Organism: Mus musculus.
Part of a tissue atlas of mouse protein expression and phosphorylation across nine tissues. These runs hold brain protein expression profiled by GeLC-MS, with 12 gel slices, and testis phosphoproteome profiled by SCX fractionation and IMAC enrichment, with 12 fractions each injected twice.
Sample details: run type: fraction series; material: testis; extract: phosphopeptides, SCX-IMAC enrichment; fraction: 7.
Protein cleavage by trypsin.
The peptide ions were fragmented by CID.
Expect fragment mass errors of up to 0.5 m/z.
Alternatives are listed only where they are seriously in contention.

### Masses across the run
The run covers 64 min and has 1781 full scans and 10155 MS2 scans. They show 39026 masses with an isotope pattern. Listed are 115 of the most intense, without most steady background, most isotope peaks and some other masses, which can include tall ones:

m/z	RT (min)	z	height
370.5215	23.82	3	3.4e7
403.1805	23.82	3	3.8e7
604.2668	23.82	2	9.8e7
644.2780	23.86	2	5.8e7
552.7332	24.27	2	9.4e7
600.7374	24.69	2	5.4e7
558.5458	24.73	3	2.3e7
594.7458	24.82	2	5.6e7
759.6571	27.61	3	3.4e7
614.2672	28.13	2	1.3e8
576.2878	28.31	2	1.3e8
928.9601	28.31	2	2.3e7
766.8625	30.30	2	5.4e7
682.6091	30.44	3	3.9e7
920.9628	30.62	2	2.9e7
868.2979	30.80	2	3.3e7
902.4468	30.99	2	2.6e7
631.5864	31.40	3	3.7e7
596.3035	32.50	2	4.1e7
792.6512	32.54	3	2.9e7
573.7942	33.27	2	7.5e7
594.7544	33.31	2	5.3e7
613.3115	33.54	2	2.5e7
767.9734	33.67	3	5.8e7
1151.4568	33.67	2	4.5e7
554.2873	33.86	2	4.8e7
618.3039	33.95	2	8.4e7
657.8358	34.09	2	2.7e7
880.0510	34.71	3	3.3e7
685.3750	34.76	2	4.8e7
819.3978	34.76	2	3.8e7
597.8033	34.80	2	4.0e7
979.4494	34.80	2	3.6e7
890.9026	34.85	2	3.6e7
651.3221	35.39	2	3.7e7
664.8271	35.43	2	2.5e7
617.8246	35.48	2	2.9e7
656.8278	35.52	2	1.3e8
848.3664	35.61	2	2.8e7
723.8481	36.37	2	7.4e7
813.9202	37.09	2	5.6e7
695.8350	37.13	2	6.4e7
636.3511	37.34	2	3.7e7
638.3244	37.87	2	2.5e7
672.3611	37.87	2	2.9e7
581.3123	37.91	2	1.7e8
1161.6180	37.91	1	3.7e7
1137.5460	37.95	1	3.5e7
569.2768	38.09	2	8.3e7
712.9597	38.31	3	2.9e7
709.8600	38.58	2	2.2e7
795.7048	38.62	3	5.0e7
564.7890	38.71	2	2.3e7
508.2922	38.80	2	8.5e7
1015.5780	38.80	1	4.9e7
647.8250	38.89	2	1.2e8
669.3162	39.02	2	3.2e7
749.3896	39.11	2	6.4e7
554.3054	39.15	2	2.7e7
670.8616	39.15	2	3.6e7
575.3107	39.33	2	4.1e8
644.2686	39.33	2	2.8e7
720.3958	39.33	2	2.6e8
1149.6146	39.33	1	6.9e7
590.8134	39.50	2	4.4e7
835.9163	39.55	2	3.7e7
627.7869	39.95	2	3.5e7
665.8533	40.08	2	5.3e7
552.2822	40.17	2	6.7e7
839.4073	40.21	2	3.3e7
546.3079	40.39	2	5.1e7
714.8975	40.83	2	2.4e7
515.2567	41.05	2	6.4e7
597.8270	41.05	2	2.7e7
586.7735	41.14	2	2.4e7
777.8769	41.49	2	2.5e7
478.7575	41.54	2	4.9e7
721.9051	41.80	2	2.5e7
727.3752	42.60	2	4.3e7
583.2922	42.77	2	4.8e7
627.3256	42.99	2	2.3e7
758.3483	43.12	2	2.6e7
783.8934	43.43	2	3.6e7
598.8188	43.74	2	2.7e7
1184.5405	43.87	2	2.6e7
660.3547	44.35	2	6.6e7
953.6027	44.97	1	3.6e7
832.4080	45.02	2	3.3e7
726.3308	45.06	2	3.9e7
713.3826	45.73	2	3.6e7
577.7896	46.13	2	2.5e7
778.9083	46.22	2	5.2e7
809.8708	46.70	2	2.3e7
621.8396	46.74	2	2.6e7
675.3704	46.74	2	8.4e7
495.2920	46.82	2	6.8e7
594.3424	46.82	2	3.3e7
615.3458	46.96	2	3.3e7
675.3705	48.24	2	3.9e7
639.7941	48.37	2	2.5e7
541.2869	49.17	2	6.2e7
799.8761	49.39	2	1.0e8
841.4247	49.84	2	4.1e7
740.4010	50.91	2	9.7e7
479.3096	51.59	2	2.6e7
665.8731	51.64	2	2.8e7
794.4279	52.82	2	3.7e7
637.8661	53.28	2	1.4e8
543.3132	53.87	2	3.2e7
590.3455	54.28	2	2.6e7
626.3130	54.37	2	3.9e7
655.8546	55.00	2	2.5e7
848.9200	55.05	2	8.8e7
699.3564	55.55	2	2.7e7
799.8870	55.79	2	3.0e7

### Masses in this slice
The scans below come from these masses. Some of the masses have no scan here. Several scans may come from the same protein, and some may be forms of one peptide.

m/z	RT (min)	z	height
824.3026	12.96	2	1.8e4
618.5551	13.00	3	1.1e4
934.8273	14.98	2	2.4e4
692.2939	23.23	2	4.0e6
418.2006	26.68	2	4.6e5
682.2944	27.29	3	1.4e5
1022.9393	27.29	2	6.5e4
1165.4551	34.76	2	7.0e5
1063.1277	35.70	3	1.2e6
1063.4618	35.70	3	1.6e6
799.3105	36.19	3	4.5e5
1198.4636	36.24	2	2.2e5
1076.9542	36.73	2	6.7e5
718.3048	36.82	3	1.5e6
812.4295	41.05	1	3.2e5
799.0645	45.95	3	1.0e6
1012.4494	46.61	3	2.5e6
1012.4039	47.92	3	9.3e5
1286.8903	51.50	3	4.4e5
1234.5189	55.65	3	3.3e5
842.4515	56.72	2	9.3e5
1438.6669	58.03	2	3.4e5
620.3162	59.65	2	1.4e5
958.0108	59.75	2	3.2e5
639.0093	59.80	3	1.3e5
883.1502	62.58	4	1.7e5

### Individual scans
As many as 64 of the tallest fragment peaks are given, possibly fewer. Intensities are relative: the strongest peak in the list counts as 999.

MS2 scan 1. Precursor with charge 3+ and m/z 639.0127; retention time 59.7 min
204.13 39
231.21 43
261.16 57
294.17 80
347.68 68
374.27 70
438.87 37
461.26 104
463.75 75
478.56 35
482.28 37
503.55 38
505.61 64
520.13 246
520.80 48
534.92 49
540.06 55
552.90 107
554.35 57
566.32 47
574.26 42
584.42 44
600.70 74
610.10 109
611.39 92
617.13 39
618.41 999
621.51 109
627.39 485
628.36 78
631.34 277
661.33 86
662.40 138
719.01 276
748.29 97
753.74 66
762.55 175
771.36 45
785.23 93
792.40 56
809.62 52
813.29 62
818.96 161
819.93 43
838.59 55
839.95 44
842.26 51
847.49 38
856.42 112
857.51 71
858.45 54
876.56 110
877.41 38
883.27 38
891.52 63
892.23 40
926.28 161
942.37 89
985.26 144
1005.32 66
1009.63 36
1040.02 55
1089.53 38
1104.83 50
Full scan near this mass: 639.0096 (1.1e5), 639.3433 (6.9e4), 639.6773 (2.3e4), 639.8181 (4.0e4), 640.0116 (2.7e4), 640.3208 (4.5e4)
Matched peaks: 204.13 -> y2+, 261.16 -> y3+, 374.27 -> y4+, 438.87 -> y9++, 461.26 -> y5+, 520.13 -> b9++, 574.26 -> y6+, 584.42 -> b10++, 627.39 -> b11++, 661.33 -> y7+, 662.40 -> b12-H2O++, 719.01 -> b13-H2O++, 748.29 -> y8+, 762.55 -> b14-H2O++, 771.36 -> b14++, 785.23 -> a7+, 813.29 -> b7+, 818.96 -> b15-H2O++, 856.42 -> b16++, 876.56 -> y9+, 877.41 -> y9+ iso1, 926.28 -> b8+
Candidate peptides:
1. LNNNVEELLQSSLSLGGK - 90%
From: Acrosin-binding protein (Acrbp, Q3V140)

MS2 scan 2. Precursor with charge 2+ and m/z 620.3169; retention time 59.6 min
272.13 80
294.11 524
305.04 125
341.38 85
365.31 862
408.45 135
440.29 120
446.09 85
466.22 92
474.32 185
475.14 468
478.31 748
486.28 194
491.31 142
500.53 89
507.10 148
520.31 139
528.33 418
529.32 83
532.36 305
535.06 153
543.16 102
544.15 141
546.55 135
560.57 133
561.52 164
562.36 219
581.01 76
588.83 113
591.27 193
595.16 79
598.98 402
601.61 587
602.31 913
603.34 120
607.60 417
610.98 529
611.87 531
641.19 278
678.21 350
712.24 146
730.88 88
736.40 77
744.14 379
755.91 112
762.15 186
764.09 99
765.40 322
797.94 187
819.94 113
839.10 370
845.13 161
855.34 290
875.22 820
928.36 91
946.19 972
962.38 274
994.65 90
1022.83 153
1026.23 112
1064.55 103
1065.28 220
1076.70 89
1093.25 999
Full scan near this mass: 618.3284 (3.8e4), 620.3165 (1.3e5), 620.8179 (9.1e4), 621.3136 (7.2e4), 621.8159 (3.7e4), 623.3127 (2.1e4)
Matched peaks: 294.11 -> y2+, 365.31 -> y3+, 475.14 -> b4+, 478.31 -> y4+, 544.15 -> b5-H2O+, 591.27 -> y5+, 610.98 -> parent-H2O++, 678.21 -> y6+, 762.15 -> b7+, 765.40 -> y7+, 875.22 -> b8+, 928.36 -> b9-H2O+
Candidate peptides:
1. [Gln->pyro-Glu]-QESFSSILAFK - 99%
From: Cholesterol transporter ABCA5 (Abca5, Q8K448)

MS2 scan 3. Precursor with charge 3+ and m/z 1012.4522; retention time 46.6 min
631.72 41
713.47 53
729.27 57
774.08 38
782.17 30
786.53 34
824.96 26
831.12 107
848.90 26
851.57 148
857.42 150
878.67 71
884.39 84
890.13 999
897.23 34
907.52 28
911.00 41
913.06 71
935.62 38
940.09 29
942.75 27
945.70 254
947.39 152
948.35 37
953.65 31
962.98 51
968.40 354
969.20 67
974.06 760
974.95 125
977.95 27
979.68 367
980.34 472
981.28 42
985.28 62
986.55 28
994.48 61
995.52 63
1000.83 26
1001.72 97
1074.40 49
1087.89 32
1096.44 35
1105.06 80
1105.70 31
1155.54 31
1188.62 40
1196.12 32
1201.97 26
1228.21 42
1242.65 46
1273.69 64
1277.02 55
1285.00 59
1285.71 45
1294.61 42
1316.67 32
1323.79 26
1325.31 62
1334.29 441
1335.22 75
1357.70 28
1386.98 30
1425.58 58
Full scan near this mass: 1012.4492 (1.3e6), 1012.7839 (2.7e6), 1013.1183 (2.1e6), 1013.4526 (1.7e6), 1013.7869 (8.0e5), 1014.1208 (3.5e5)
Matched peaks: 831.12 -> b15-H2O++, 851.57 -> y23-H2O+++, 857.42 -> y23+++ or y24-H3PO4+++, 878.67 -> y16++, 890.13 -> y24+++, 935.62 -> y17++, 945.70 -> y25+++, 968.40 -> y8-NH3+ or y26-H2O+++, 979.68 -> parent-H3PO4+++, 1105.06 -> y20++, 1155.54 -> y10+, 1242.65 -> y11+, 1273.69 -> b24-H3PO4++, 1334.29 -> y24++, 1357.70 -> y12+
Candidate peptides:
1. NSS[Phospho]PPPS[Phospho]PNKNNNAVDSGIHLTIEMNK - 75%
2. NS[Phospho]SPPPS[Phospho]PNKNNNAVDSGIHLTIEMNK - 20%
The site of the modification is ambiguous.
From: Plasma membrane calcium-transporting ATPase 1 (Atp2b1, G5E829)

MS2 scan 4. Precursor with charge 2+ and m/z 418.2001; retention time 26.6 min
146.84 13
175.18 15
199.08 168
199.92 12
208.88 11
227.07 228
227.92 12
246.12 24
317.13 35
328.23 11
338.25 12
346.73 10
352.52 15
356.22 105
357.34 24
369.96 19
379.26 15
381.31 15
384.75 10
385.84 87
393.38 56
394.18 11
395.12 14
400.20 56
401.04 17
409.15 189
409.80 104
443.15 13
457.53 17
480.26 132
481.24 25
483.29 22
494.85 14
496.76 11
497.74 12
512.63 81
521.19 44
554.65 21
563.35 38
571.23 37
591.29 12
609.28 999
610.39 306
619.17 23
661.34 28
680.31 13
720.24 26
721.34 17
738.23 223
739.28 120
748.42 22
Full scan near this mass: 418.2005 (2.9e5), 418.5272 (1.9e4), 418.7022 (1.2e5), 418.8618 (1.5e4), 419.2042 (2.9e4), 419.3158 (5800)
Matched peaks: 199.08 -> a2+, 227.07 -> b2+, 246.12 -> y2+, 356.22 -> b3+, 357.34 -> b3+ iso1, 393.38 -> y3+, 394.18 -> y3+ iso1, 409.15 -> parent-H2O++, 480.26 -> y4+, 481.24 -> y4+ iso1, 609.28 -> y5+, 610.39 -> y5+ iso1, 661.34 -> b6+, 720.24 -> y6-H2O+, 738.23 -> y6+, 739.28 -> y6+ iso1
Candidate peptides:
1. PEESFAR - 99%
From: Reticulophagy regulator 3 (Retreg3, Q9CQV4)

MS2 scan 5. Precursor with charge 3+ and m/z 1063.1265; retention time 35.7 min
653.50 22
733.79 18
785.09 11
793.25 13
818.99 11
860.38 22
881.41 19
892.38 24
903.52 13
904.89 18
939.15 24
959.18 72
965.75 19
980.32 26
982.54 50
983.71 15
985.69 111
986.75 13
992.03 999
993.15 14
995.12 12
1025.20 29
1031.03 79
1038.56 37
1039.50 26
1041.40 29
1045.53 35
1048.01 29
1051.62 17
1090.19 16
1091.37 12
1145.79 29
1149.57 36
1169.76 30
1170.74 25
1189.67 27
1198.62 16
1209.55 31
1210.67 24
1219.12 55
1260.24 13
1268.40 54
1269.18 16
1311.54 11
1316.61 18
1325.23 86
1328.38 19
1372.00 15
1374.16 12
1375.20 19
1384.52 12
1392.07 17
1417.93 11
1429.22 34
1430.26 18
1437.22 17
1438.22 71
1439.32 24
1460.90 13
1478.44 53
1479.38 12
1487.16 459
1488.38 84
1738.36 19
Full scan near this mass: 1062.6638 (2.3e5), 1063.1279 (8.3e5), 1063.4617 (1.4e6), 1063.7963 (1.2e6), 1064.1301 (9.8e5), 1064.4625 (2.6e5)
Matched peaks: 653.50 -> b6+, 892.38 -> y8+, 939.15 -> y17++, 982.54 -> y18++, 985.69 -> y27-H2O+++, 1169.76 -> y22-H3PO4++, 1209.55 -> y22-H2O++, 1268.40 -> y23++
Candidate peptides:
1. SQPQVLVEQSQSASGRDS[Phospho]DTDVEEESSGR - 40%
2. SQPQVLVEQSQSAS[Phospho]GRDSDTDVEEESSGR - 35%
3. SQPQVLVEQSQSASGRDSDT[Phospho]DVEEESSGR - 15%
The site of the modification is ambiguous.
From: Mediator of DNA damage checkpoint protein 1 (Mdc1, Q5PSV9)

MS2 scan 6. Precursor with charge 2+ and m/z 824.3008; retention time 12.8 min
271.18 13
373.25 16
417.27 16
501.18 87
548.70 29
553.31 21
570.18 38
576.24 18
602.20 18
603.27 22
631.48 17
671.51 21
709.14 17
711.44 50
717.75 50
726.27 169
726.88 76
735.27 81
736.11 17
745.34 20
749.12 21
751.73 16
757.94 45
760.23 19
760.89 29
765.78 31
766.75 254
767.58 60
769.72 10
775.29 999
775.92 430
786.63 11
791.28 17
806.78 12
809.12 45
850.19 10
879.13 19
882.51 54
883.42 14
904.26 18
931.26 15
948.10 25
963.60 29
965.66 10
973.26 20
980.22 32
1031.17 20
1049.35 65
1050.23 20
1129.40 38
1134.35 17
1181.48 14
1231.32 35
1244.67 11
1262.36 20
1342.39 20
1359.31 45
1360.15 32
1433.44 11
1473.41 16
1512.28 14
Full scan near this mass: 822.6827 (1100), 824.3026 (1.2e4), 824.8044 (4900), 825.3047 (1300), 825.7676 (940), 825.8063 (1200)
Matched peaks: 501.18 -> b4+, 570.18 -> b5-H3PO4+, 711.44 -> y12-H3PO4++, 775.29 -> parent-H3PO4++, 882.51 -> y8-H3PO4+, 883.42 -> y8-H3PO4+ iso1, 948.10 -> b8-H3PO4+, 980.22 -> y8+, 1049.35 -> y9-H3PO4+, 1050.23 -> y9-H3PO4+ iso1, 1129.40 -> y9-H2O+, 1231.32 -> b10+, 1262.36 -> y10+, 1342.39 -> y11-NH3+, 1359.31 -> y11+, 1360.15 -> y11+ iso1
Candidate peptides:
1. KC[Carbamidomethyl]PDS[Phospho]PNS[Phospho]GQNQR - 99%
From: Protein hinderin (Kiaa1328, Q6NZK5)

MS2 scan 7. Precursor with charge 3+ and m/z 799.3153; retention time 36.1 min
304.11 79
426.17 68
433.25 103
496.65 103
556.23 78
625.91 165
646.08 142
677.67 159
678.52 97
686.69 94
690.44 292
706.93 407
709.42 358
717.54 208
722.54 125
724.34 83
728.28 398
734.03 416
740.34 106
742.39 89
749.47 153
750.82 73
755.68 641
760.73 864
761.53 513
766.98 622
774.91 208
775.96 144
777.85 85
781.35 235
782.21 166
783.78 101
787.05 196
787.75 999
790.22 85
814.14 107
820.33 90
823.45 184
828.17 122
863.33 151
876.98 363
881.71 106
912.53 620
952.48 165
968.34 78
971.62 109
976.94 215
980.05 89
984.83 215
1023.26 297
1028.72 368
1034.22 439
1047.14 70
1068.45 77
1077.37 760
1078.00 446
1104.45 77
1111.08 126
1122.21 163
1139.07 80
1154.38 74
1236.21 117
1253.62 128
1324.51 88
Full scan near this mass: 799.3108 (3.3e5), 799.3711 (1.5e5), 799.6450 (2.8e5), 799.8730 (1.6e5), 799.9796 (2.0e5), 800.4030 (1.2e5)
Matched peaks: 304.11 -> y2+, 426.17 -> b5-H2O+, 433.25 -> y3+, 690.44 -> y10-H2O++, 706.93 -> y11-H3PO4++, 740.34 -> b8-NH3+, 755.68 -> y11++, 766.98 -> parent-H3PO4+++, 820.33 -> y12++, 863.33 -> y14-H3PO4++, 876.98 -> y13++, 912.53 -> y14++, 976.94 -> y15++, 1028.72 -> y17-H3PO4++, 1034.22 -> y16++, 1047.14 -> b18++, 1068.45 -> y17-H2O++, 1077.37 -> y17++
Candidate peptides:
1. GGQSNEALELEEKES[Phospho]S[Phospho]DEER - 99%
From: Small integral membrane protein 24 (Smim24, Q0VG18)

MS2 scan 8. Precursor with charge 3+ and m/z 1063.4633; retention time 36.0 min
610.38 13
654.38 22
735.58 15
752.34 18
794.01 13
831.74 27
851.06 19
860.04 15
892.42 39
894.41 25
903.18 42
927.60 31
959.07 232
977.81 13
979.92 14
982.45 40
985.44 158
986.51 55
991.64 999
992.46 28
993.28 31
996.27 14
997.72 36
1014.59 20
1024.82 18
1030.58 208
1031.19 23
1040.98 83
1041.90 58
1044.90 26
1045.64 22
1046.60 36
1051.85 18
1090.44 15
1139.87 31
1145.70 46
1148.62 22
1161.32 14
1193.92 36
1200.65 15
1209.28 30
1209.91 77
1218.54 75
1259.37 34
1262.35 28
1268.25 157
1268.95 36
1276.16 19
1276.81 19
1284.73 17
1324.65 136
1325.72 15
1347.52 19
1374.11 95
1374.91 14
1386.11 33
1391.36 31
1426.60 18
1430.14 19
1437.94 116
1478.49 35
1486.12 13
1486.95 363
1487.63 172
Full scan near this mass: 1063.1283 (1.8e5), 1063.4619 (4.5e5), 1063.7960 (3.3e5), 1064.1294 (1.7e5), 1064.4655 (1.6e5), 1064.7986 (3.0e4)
Matched peaks: 892.42 -> y8+, 959.07 -> y26+++ or y27-H3PO4+++, 982.45 -> y18++, 985.44 -> y27-H2O+++, 991.64 -> b19-H3PO4++ or y27+++, 1030.58 -> parent-H3PO4+++, 1046.60 -> y19++, 1148.62 -> b21++, 1218.54 -> y22++, 1268.25 -> y23++, 1324.65 -> y24++, 1374.11 -> y25++, 1386.11 -> b26-H3PO4++, 1437.94 -> y27-H3PO4++ or y26++, 1486.95 -> y27++, 1487.63 -> y13-H2O+
Candidate peptides:
1. SQPQVLVEQSQSASGRDS[Phospho]DTDVEEESSGR at M+1 - 45%
2. SQPQVLVEQSQSASGRDSDT[Phospho]DVEEESSGR at M+1 - 25%
3. SQPQVLVEQSQSAS[Phospho]GRDSDTDVEEESSGR at M+1 - 20%
The site of the modification is ambiguous.
From: Mediator of DNA damage checkpoint protein 1 (Mdc1, Q5PSV9)

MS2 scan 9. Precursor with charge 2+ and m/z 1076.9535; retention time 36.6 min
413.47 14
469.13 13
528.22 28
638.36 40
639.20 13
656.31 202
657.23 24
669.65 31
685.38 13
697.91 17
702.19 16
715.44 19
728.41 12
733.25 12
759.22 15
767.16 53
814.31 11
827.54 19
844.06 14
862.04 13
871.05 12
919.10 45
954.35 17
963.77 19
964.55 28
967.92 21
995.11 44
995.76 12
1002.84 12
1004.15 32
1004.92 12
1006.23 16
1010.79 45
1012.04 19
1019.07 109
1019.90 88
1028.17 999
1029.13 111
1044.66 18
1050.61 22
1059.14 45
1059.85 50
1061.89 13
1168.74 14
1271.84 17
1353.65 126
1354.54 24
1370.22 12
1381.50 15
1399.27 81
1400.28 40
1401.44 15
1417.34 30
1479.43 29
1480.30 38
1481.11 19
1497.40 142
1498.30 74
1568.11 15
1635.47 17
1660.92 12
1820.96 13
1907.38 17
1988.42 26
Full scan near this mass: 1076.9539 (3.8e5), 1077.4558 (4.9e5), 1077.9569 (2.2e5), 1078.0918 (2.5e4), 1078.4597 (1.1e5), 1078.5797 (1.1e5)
Matched peaks: 638.36 -> y6-H2O+, 656.31 -> y6+, 702.19 -> b7-H3PO4+, 759.22 -> b8-H3PO4+, 767.16 -> y7-NH3+, 919.10 -> y17-H3PO4++, 967.92 -> y17++, 1004.15 -> b18++, 1028.17 -> parent-H3PO4++, 1353.65 -> y12+, 1354.54 -> y12+ iso1, 1399.27 -> b13-H3PO4+, 1400.28 -> b13-H3PO4+ iso1, 1479.43 -> b13-H2O+, 1480.30 -> b13-NH3+, 1481.11 -> b13-NH3+ iso1, 1497.40 -> b13+, 1498.30 -> b13+ iso1
Candidate peptides:
1. MSNS[Phospho]QGDGEHFVQPPSEVK - 95%
From: Cilia- and flagella-associated protein 36 (Cfap36, Q8C6E0)

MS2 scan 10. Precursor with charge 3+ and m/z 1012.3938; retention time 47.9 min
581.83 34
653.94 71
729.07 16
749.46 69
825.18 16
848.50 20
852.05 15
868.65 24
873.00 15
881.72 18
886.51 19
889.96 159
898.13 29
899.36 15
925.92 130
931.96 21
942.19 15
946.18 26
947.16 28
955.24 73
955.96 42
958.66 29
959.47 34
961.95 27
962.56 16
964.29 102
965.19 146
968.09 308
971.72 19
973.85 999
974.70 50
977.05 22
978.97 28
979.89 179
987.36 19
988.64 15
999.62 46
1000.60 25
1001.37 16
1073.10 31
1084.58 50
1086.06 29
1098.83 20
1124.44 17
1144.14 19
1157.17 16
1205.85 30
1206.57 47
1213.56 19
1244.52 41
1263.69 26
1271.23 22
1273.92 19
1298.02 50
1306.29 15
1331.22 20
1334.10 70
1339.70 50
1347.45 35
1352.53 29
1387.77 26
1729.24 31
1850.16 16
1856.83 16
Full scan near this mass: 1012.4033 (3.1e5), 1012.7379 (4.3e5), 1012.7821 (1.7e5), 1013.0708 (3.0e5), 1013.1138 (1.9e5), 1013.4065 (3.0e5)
Matched peaks: 581.83 -> y10++, 653.94 -> y12++, 749.46 -> y7+, 898.13 -> y16++, 964.29 -> y25+++, 979.89 -> parent-H3PO4+++, 999.62 -> y9+, 1000.60 -> y9+ iso1, 1084.58 -> y19++, 1263.69 -> y22++, 1298.02 -> y23-H3PO4++, 1352.53 -> b25-H3PO4++
Candidate peptides:
1. SGPTS[Phospho]DNEEEDDEEDGSYLHPSLFASK - 65%
2. S[Phospho]GPTSDNEEEDDEEDGSYLHPSLFASK - 15%
3. SGPT[Phospho]SDNEEEDDEEDGSYLHPSLFASK - 5%
The site of the modification is ambiguous.
From: Splicing factor, suppressor of white-apricot homolog (Sfswap, Q3USH5)

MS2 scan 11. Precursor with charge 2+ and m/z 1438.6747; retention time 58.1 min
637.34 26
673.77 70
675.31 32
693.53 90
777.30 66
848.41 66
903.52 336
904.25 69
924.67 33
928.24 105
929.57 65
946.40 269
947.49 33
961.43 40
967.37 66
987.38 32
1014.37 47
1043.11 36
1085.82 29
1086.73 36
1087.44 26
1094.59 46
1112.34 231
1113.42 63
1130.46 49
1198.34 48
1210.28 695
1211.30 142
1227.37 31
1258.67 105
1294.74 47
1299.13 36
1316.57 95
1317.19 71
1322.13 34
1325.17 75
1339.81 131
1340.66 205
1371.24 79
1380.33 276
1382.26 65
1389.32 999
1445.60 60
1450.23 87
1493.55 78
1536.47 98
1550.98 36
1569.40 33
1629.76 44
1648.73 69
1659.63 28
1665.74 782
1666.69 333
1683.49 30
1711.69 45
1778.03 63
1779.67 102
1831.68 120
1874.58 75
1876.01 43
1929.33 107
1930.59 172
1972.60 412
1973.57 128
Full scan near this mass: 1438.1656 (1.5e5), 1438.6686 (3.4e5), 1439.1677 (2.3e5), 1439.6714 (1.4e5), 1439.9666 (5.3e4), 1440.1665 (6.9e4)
Matched peaks: 637.34 -> y5+, 675.31 -> b6-H2O+, 693.53 -> b6+, 848.41 -> y8-H3PO4+, 903.52 -> b8+, 928.24 -> y8-H2O+, 946.40 -> y8+, 947.49 -> y8+ iso1, 1112.34 -> y10-H3PO4+, 1210.28 -> y10+, 1211.30 -> y10+ iso1, 1227.37 -> y11-H3PO4+, 1316.57 -> b24++ or b25-H3PO4++, 1339.81 -> b12+, 1382.26 -> y12+, 1389.32 -> parent-H3PO4++, 1493.55 -> b14+, 1536.47 -> y14+, 1665.74 -> b16+, 1666.69 -> b16+ iso1, 1831.68 -> b18-H3PO4+, 1874.58 -> y18-H3PO4+, 1972.60 -> y18+, 1973.57 -> y18+ iso1
Candidate peptides:
1. HLLTDLPLPPELPGGDPS[Phospho]PPDS[Phospho]PEPK at M+1 - 99%
From: Cyclin-dependent kinase 12 (Cdk12, Q14AX6)

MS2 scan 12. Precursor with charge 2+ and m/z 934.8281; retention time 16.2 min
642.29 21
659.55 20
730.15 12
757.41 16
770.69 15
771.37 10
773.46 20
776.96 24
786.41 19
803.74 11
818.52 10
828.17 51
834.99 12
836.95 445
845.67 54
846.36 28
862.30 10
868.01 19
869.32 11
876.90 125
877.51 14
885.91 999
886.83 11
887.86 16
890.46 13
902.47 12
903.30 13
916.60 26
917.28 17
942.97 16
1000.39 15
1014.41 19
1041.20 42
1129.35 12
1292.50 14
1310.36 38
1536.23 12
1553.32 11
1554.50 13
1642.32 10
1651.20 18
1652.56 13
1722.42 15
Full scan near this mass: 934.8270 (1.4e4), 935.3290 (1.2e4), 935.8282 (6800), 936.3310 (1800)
Matched peaks: 642.29 -> b7-H3PO4+, 885.91 -> parent-H3PO4++, 1041.20 -> b10+, 1310.36 -> b13-H3PO4+
Candidate peptides:
1. AEEGGES[Phospho]EGDAS[Phospho]EKDAK - 99%
From: 17S U2 SnRNP complex component HTATSF1 (Htatsf1, Q8BGC0)

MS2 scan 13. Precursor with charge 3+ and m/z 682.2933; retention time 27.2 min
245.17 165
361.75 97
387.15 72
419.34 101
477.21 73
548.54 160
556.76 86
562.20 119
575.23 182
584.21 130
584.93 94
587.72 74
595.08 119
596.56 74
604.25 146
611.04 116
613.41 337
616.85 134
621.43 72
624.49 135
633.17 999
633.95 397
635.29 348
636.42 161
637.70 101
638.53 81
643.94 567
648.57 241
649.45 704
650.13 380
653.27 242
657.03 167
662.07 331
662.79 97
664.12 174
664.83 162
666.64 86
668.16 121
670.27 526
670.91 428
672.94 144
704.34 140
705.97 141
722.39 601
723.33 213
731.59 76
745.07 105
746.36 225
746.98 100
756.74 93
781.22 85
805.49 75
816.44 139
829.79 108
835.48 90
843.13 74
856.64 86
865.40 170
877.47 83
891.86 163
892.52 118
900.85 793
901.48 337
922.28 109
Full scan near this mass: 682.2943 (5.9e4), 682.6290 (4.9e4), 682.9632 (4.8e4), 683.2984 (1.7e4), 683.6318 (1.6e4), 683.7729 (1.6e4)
Matched peaks: 245.17 -> b2+, 387.15 -> b4+, 419.34 -> y4+, 556.76 -> b12-H3PO4++, 562.20 -> b11++, 613.41 -> b13-H3PO4++, 635.29 -> y6+, 636.42 -> y6+ iso1, 649.45 -> parent-H3PO4+++, 657.03 -> b14-H3PO4++, 704.34 -> y7-H2O+, 705.97 -> b14++, 722.39 -> y7+, 723.33 -> y7+ iso1, 746.36 -> y15++, 829.79 -> y16++, 835.48 -> y8+, 865.40 -> y17++, 900.85 -> y18++ or b19-H3PO4++
Candidate peptides:
1. DEAAS[Phospho]PGAKDTSLSSEGNTK - 99%
From: Transcription factor 20 (Tcf20, Q9EPQ8)

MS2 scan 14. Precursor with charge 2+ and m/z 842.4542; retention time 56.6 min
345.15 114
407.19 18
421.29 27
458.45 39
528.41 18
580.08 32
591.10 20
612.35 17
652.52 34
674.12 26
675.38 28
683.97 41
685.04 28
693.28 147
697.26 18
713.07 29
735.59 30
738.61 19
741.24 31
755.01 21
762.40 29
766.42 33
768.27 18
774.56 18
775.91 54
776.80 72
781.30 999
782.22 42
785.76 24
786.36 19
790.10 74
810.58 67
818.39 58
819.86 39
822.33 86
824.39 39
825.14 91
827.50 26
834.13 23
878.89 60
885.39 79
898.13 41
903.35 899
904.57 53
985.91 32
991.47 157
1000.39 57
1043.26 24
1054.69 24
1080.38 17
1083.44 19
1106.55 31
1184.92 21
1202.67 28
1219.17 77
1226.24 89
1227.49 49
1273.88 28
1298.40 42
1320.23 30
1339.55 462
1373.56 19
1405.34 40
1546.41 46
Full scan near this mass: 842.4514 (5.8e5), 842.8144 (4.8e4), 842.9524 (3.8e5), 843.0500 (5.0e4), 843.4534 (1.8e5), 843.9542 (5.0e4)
Matched peaks: 345.15 -> y4+, 580.08 -> b5+, 675.38 -> b6-H2O+, 683.97 -> y7+, 693.28 -> b6+, 762.40 -> a7+, 781.30 -> y8+, 782.22 -> y8+ iso1, 790.10 -> b7+, 885.39 -> b8-H2O+, 903.35 -> b8+, 991.47 -> y10+, 1000.39 -> b9+, 1226.24 -> b11+, 1339.55 -> b12+
Candidate peptides:
1. HLLTDLPLPPELPGGD - 99%
From: Cyclin-dependent kinase 12 (Cdk12, Q14AX6)

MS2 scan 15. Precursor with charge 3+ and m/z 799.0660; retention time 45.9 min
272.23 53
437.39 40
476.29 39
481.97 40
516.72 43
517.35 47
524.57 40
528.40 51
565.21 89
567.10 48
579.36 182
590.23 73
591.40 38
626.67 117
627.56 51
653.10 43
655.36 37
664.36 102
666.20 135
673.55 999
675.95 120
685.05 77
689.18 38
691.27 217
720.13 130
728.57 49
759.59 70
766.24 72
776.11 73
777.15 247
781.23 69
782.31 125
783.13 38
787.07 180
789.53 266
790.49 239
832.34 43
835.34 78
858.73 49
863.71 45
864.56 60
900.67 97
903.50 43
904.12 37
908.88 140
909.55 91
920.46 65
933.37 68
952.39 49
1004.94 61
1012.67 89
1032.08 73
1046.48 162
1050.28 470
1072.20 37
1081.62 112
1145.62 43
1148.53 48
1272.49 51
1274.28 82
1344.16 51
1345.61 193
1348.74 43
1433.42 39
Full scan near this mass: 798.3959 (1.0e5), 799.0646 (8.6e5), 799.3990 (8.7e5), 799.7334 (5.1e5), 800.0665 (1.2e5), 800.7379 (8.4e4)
Matched peaks: 476.29 -> b9++, 565.21 -> b11-H2O++, 567.10 -> b5+, 579.36 -> y5+, 626.67 -> b13-H3PO4++, 664.36 -> b6+ or y12-H2O++, 666.20 -> b13-H2O++, 673.55 -> y12++, 908.88 -> b17++ or b18-H3PO4++, 933.37 -> b9-H2O+, 952.39 -> b10-H3PO4+, 1046.48 -> y9+, 1050.28 -> b10+, 1081.62 -> b20++, 1345.61 -> y12+, 1348.74 -> b14-H3PO4+
Candidate peptides:
1. SAVKT[Phospho]PEASVPTTPELQPFTSK - 50%
2. S[Phospho]AVKTPEASVPTTPELQPFTSK - 35%
The site of the modification is ambiguous.
From: Mediator of DNA damage checkpoint protein 1 (Mdc1, Q5PSV9)

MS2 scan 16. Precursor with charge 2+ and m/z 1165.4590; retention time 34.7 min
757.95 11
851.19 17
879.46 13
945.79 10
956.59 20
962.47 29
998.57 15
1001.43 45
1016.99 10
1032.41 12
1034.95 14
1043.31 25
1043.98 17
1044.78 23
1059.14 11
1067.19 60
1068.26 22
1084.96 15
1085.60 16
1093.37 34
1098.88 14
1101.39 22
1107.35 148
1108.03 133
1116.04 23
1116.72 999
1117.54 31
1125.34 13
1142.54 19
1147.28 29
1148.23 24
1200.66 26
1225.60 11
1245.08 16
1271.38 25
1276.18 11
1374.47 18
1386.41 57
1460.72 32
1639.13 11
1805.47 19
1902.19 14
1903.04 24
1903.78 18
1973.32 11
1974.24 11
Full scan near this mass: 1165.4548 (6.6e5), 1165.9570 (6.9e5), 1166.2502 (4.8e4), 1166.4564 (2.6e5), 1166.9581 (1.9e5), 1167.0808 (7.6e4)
Matched peaks: 1032.41 -> b9-H3PO4+, 1043.31 -> b8+, 1116.72 -> parent-H3PO4++, 1200.66 -> y12+
Candidate peptides:
1. TTRM[Oxidation]S[Phospho]WPSSFHGTGTGGGS[Phospho]SR - 15%
2. TTRM[Oxidation]S[Phospho]WPSSFHGTGTGGGSS[Phospho]R - 10%
3. TTRM[Oxidation]S[Phospho]WPSSFHGTGT[Phospho]GGGSSR - 10%
4. T[Phospho]TRM[Oxidation]SWPSSFHGTGTGGGS[Phospho]SR - 10%
The site of the modification is ambiguous.
From: 3',5'-cyclic-AMP phosphodiesterase 4A (Pde4a, O89084), if the peptide is right

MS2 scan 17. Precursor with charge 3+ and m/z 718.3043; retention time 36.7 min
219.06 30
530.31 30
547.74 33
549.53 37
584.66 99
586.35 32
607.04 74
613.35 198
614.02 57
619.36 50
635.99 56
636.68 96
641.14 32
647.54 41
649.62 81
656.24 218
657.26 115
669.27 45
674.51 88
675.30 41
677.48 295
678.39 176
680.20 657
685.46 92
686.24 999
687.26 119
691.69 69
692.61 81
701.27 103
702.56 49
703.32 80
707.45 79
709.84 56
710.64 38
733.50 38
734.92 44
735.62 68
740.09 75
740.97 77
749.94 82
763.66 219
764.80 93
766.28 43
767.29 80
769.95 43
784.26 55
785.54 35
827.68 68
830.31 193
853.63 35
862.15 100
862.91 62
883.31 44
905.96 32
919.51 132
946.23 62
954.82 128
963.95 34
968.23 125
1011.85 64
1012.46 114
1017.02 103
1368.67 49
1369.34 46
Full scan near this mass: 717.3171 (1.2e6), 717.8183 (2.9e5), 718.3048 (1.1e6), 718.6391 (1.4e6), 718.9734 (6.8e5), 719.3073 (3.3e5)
Matched peaks: 219.06 -> b2+, 530.31 -> b5-H3PO4+, 584.66 -> y10++, 636.68 -> b12-H3PO4++, 656.24 -> y6+, 657.26 -> y6+ iso1, 677.48 -> y12++, 685.46 -> b12++, 734.92 -> y13++, 763.66 -> y14++, 784.26 -> y7+, 827.68 -> y15++, 862.15 -> y16-H3PO4++, 883.31 -> y8+, 954.82 -> b18-H3PO4++ or b17++, 968.23 -> y17++ or b9-H2O+, 1012.46 -> y9-H2O+, 1369.34 -> b12+
Candidate peptides:
1. MSNS[Phospho]QGDGEHFVQPPSEVK - 85%
2. MS[Phospho]NSQGDGEHFVQPPSEVK - 10%
The site of the modification is ambiguous.
From: Cilia- and flagella-associated protein 36 (Cfap36, Q8C6E0)

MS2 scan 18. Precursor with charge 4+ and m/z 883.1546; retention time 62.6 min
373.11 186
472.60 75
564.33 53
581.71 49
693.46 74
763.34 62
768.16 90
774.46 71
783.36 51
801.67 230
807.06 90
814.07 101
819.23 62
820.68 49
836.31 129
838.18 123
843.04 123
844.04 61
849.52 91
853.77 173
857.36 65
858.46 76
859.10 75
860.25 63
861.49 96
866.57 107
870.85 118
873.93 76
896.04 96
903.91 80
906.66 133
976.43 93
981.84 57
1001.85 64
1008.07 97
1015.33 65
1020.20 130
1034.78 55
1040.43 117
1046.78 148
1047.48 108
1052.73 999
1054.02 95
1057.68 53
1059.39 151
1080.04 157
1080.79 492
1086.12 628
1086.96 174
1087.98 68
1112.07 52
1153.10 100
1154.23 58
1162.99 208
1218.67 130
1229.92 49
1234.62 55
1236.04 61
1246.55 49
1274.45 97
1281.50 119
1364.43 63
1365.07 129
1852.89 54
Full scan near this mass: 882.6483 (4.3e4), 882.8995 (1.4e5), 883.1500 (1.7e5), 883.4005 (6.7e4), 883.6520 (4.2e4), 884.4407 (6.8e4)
Matched peaks: -
Candidate peptides: unidentified

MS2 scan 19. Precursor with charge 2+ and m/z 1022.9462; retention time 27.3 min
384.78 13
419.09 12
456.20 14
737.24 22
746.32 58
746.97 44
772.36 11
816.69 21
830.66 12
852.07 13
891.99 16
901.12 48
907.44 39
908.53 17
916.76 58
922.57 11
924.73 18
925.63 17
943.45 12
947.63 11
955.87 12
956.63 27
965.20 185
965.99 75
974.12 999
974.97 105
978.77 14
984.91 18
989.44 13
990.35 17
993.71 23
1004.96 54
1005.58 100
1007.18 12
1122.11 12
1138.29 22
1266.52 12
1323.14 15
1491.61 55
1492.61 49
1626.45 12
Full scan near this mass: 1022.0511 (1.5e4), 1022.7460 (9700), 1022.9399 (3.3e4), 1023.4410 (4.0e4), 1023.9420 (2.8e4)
Matched peaks: 419.09 -> y4+, 456.20 -> b5-H3PO4+, 737.24 -> y15-H2O++, 746.32 -> y15++, 816.69 -> y17-H3PO4++, 907.44 -> b9+, 908.53 -> b9+ iso1, 916.76 -> y19-H3PO4++, 965.20 -> y19++, 974.12 -> parent-H3PO4++, 1138.29 -> y11+, 1491.61 -> y15+, 1492.61 -> y15+ iso1
Candidate peptides:
1. DEAAS[Phospho]PGAKDTSLSSEGNTK - 99%
From: Transcription factor 20 (Tcf20, Q9EPQ8)

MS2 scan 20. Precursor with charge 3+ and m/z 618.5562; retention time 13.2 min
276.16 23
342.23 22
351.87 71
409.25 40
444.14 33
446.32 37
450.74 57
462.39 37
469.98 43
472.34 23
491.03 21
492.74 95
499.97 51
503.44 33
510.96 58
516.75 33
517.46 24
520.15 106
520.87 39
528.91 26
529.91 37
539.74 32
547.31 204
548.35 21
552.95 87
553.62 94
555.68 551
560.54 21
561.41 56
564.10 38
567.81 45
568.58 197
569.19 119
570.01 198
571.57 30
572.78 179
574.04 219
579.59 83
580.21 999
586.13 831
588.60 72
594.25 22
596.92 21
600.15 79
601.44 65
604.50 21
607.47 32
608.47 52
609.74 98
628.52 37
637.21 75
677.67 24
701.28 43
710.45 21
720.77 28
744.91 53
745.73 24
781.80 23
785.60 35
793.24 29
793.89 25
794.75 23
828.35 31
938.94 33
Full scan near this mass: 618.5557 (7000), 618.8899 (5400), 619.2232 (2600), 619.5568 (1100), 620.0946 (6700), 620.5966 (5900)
Matched peaks: 409.25 -> y7++, 492.74 -> y8++, 520.15 -> y13-H3PO4+++, 552.95 -> y13+++, 572.78 -> y9++, 586.13 -> parent-H3PO4+++
Candidate peptides:
1. [Gln->pyro-Glu]-QSS[Phospho]SEQC[Carbamidomethyl]S[Phospho]DGEGRKR - 65%
2. [Gln->pyro-Glu]-QS[Phospho]SSEQC[Carbamidomethyl]S[Phospho]DGEGRKR - 25%
3. [Gln->pyro-Glu]-QSSS[Phospho]EQC[Carbamidomethyl]S[Phospho]DGEGRKR - 5%
The site of the modification is ambiguous.
From: Isoform 2 of TBC1 domain family member 4 (Tbc1d4, Q8BYJ6-2)

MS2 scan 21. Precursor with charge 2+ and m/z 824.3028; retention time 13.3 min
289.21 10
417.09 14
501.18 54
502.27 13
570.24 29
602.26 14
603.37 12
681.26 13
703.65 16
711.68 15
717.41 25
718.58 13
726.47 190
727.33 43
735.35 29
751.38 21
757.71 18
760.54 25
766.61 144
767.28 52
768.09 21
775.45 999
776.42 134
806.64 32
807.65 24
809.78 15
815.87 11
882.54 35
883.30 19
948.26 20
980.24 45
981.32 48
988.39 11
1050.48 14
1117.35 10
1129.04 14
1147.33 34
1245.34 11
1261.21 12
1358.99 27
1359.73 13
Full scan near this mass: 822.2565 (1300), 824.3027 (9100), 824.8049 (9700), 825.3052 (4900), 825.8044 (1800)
Matched peaks: 501.18 -> b4+, 502.27 -> b4+ iso1, 570.24 -> b5-H3PO4+, 602.26 -> y5+, 775.45 -> parent-H3PO4++, 882.54 -> y8-H3PO4+, 948.26 -> b8-H3PO4+, 980.24 -> y8+, 1147.33 -> y9+
Candidate peptides:
1. KC[Carbamidomethyl]PDS[Phospho]PNS[Phospho]GQNQR - 99%
From: Protein hinderin (Kiaa1328, Q6NZK5)

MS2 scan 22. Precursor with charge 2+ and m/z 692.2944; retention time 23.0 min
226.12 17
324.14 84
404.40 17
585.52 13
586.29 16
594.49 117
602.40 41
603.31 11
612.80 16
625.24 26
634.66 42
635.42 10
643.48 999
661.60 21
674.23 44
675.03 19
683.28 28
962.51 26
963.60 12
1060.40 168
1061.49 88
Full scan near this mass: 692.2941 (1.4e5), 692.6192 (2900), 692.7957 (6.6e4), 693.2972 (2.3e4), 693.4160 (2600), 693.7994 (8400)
Matched peaks: -
Candidate peptides: unassigned

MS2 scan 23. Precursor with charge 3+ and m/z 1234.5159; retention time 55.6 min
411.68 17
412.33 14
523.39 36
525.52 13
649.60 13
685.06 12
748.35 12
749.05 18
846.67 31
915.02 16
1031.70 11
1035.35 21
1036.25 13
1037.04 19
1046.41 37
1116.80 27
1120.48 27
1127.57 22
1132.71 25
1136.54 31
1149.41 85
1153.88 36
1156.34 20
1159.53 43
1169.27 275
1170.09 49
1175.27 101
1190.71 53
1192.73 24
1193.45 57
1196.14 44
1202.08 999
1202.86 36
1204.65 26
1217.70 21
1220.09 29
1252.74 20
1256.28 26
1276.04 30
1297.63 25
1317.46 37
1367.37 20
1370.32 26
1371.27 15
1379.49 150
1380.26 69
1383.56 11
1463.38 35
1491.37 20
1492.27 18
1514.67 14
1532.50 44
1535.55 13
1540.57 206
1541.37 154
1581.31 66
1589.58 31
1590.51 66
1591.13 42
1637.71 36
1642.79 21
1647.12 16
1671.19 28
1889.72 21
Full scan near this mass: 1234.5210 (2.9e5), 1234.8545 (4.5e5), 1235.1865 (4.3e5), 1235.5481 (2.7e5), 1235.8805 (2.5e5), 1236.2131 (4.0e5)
Matched peaks: 523.39 -> y5+, 1120.48 -> y29+++, 1127.57 -> y20-H2O++, 1136.54 -> y20++, 1202.08 -> parent-H3PO4+++, 1317.46 -> b10+, 1379.49 -> y24++, 1463.38 -> y25++, 1532.50 -> b25++, 1540.57 -> y27++, 1581.31 -> b26-H2O++, 1671.19 -> y29-H2O++
Candidate peptides:
1. WRS[Phospho]LPGS[Phospho]PEFLHQAC[Carbamidomethyl]PFMGC[Carbamidomethyl]EESLSDGPPPR - 70%
2. WRS[Phospho]LPGSPEFLHQAC[Carbamidomethyl]PFMGC[Carbamidomethyl]EES[Phospho]LSDGPPPR - 10%
3. WRSLPGS[Phospho]PEFLHQAC[Carbamidomethyl]PFMGC[Carbamidomethyl]EES[Phospho]LSDGPPPR - 5%
The site of the modification is ambiguous.
From: Dual specificity testis-specific protein kinase 2 (Tesk2, Q8VCT9)

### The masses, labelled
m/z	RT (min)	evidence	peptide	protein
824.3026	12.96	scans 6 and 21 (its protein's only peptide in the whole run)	KC[Carbamidomethyl]PDS[Phospho]PNS[Phospho]GQNQR	Kiaa1328 (rests on one peptide)
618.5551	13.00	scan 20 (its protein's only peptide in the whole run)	[Gln->pyro-Glu]-QSS[Phospho]SEQC[Carbamidomethyl]S[Phospho]DGEGRKR (site uncertain)	Tbc1d4 (rests on one peptide)
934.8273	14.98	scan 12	AEEGGES[Phospho]EGDAS[Phospho]EKDAK	Htatsf1
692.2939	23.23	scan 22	unknown	-
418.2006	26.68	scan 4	PEESFAR	Retreg3
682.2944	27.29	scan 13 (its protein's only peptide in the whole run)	DEAAS[Phospho]PGAKDTSLSSEGNTK	Tcf20 (rests on one peptide)
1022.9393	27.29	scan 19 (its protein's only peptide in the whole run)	DEAAS[Phospho]PGAKDTSLSSEGNTK	Tcf20 (rests on one peptide)
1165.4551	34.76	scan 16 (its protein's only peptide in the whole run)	TTRM[Oxidation]S[Phospho]WPSSFHGTGTGGGS[Phospho]SR (only a guess)	Pde4a, if the peptide is right (rests on one peptide)
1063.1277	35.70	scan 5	SQPQVLVEQSQSASGRDS[Phospho]DTDVEEESSGR (site uncertain)	Mdc1
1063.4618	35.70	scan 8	SQPQVLVEQSQSASGRDS[Phospho]DTDVEEESSGR at M+1 (site uncertain)	Mdc1
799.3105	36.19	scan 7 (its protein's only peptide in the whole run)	GGQSNEALELEEKES[Phospho]S[Phospho]DEER	Smim24 (rests on one peptide)
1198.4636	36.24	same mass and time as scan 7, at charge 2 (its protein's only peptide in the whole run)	GGQSNEALELEEKES[Phospho]S[Phospho]DEER	Smim24 (rests on one peptide)
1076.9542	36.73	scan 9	MSNS[Phospho]QGDGEHFVQPPSEVK	Cfap36
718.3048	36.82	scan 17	MSNS[Phospho]QGDGEHFVQPPSEVK (site uncertain)	Cfap36
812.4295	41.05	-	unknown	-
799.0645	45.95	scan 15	SAVKT[Phospho]PEASVPTTPELQPFTSK (site uncertain)	Mdc1
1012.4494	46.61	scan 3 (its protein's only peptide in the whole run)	NSS[Phospho]PPPS[Phospho]PNKNNNAVDSGIHLTIEMNK (site uncertain)	Atp2b1 (rests on one peptide)
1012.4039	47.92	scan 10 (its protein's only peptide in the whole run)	SGPTS[Phospho]DNEEEDDEEDGSYLHPSLFASK (site uncertain)	Sfswap (rests on one peptide)
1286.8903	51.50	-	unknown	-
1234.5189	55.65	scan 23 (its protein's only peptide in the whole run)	WRS[Phospho]LPGS[Phospho]PEFLHQAC[Carbamidomethyl]PFMGC[Carbamidomethyl]EESLSDGPPPR (site uncertain)	Tesk2 (rests on one peptide)
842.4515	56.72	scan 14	HLLTDLPLPPELPGGD	Cdk12
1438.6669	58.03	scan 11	HLLTDLPLPPELPGGDPS[Phospho]PPDS[Phospho]PEPK at M+1	Cdk12
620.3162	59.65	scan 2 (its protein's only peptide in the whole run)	[Gln->pyro-Glu]-QESFSSILAFK	Abca5 (rests on one peptide)
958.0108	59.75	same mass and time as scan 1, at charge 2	LNNNVEELLQSSLSLGGK	Acrbp
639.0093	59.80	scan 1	LNNNVEELLQSSLSLGGK	Acrbp
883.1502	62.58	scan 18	unknown	-

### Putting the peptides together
- Scans 5, 8 and 15: 2 peptides of Mediator of DNA damage checkpoint protein 1 (Mdc1, Q5PSV9). These scans cover residues 425-453 and 1286-1307 of its 1707 residues.
- Scans 11 and 14: 2 peptides of Cyclin-dependent kinase 12 (Cdk12, Q14AX6). These scans cover residues 660-685 of its 1484 residues.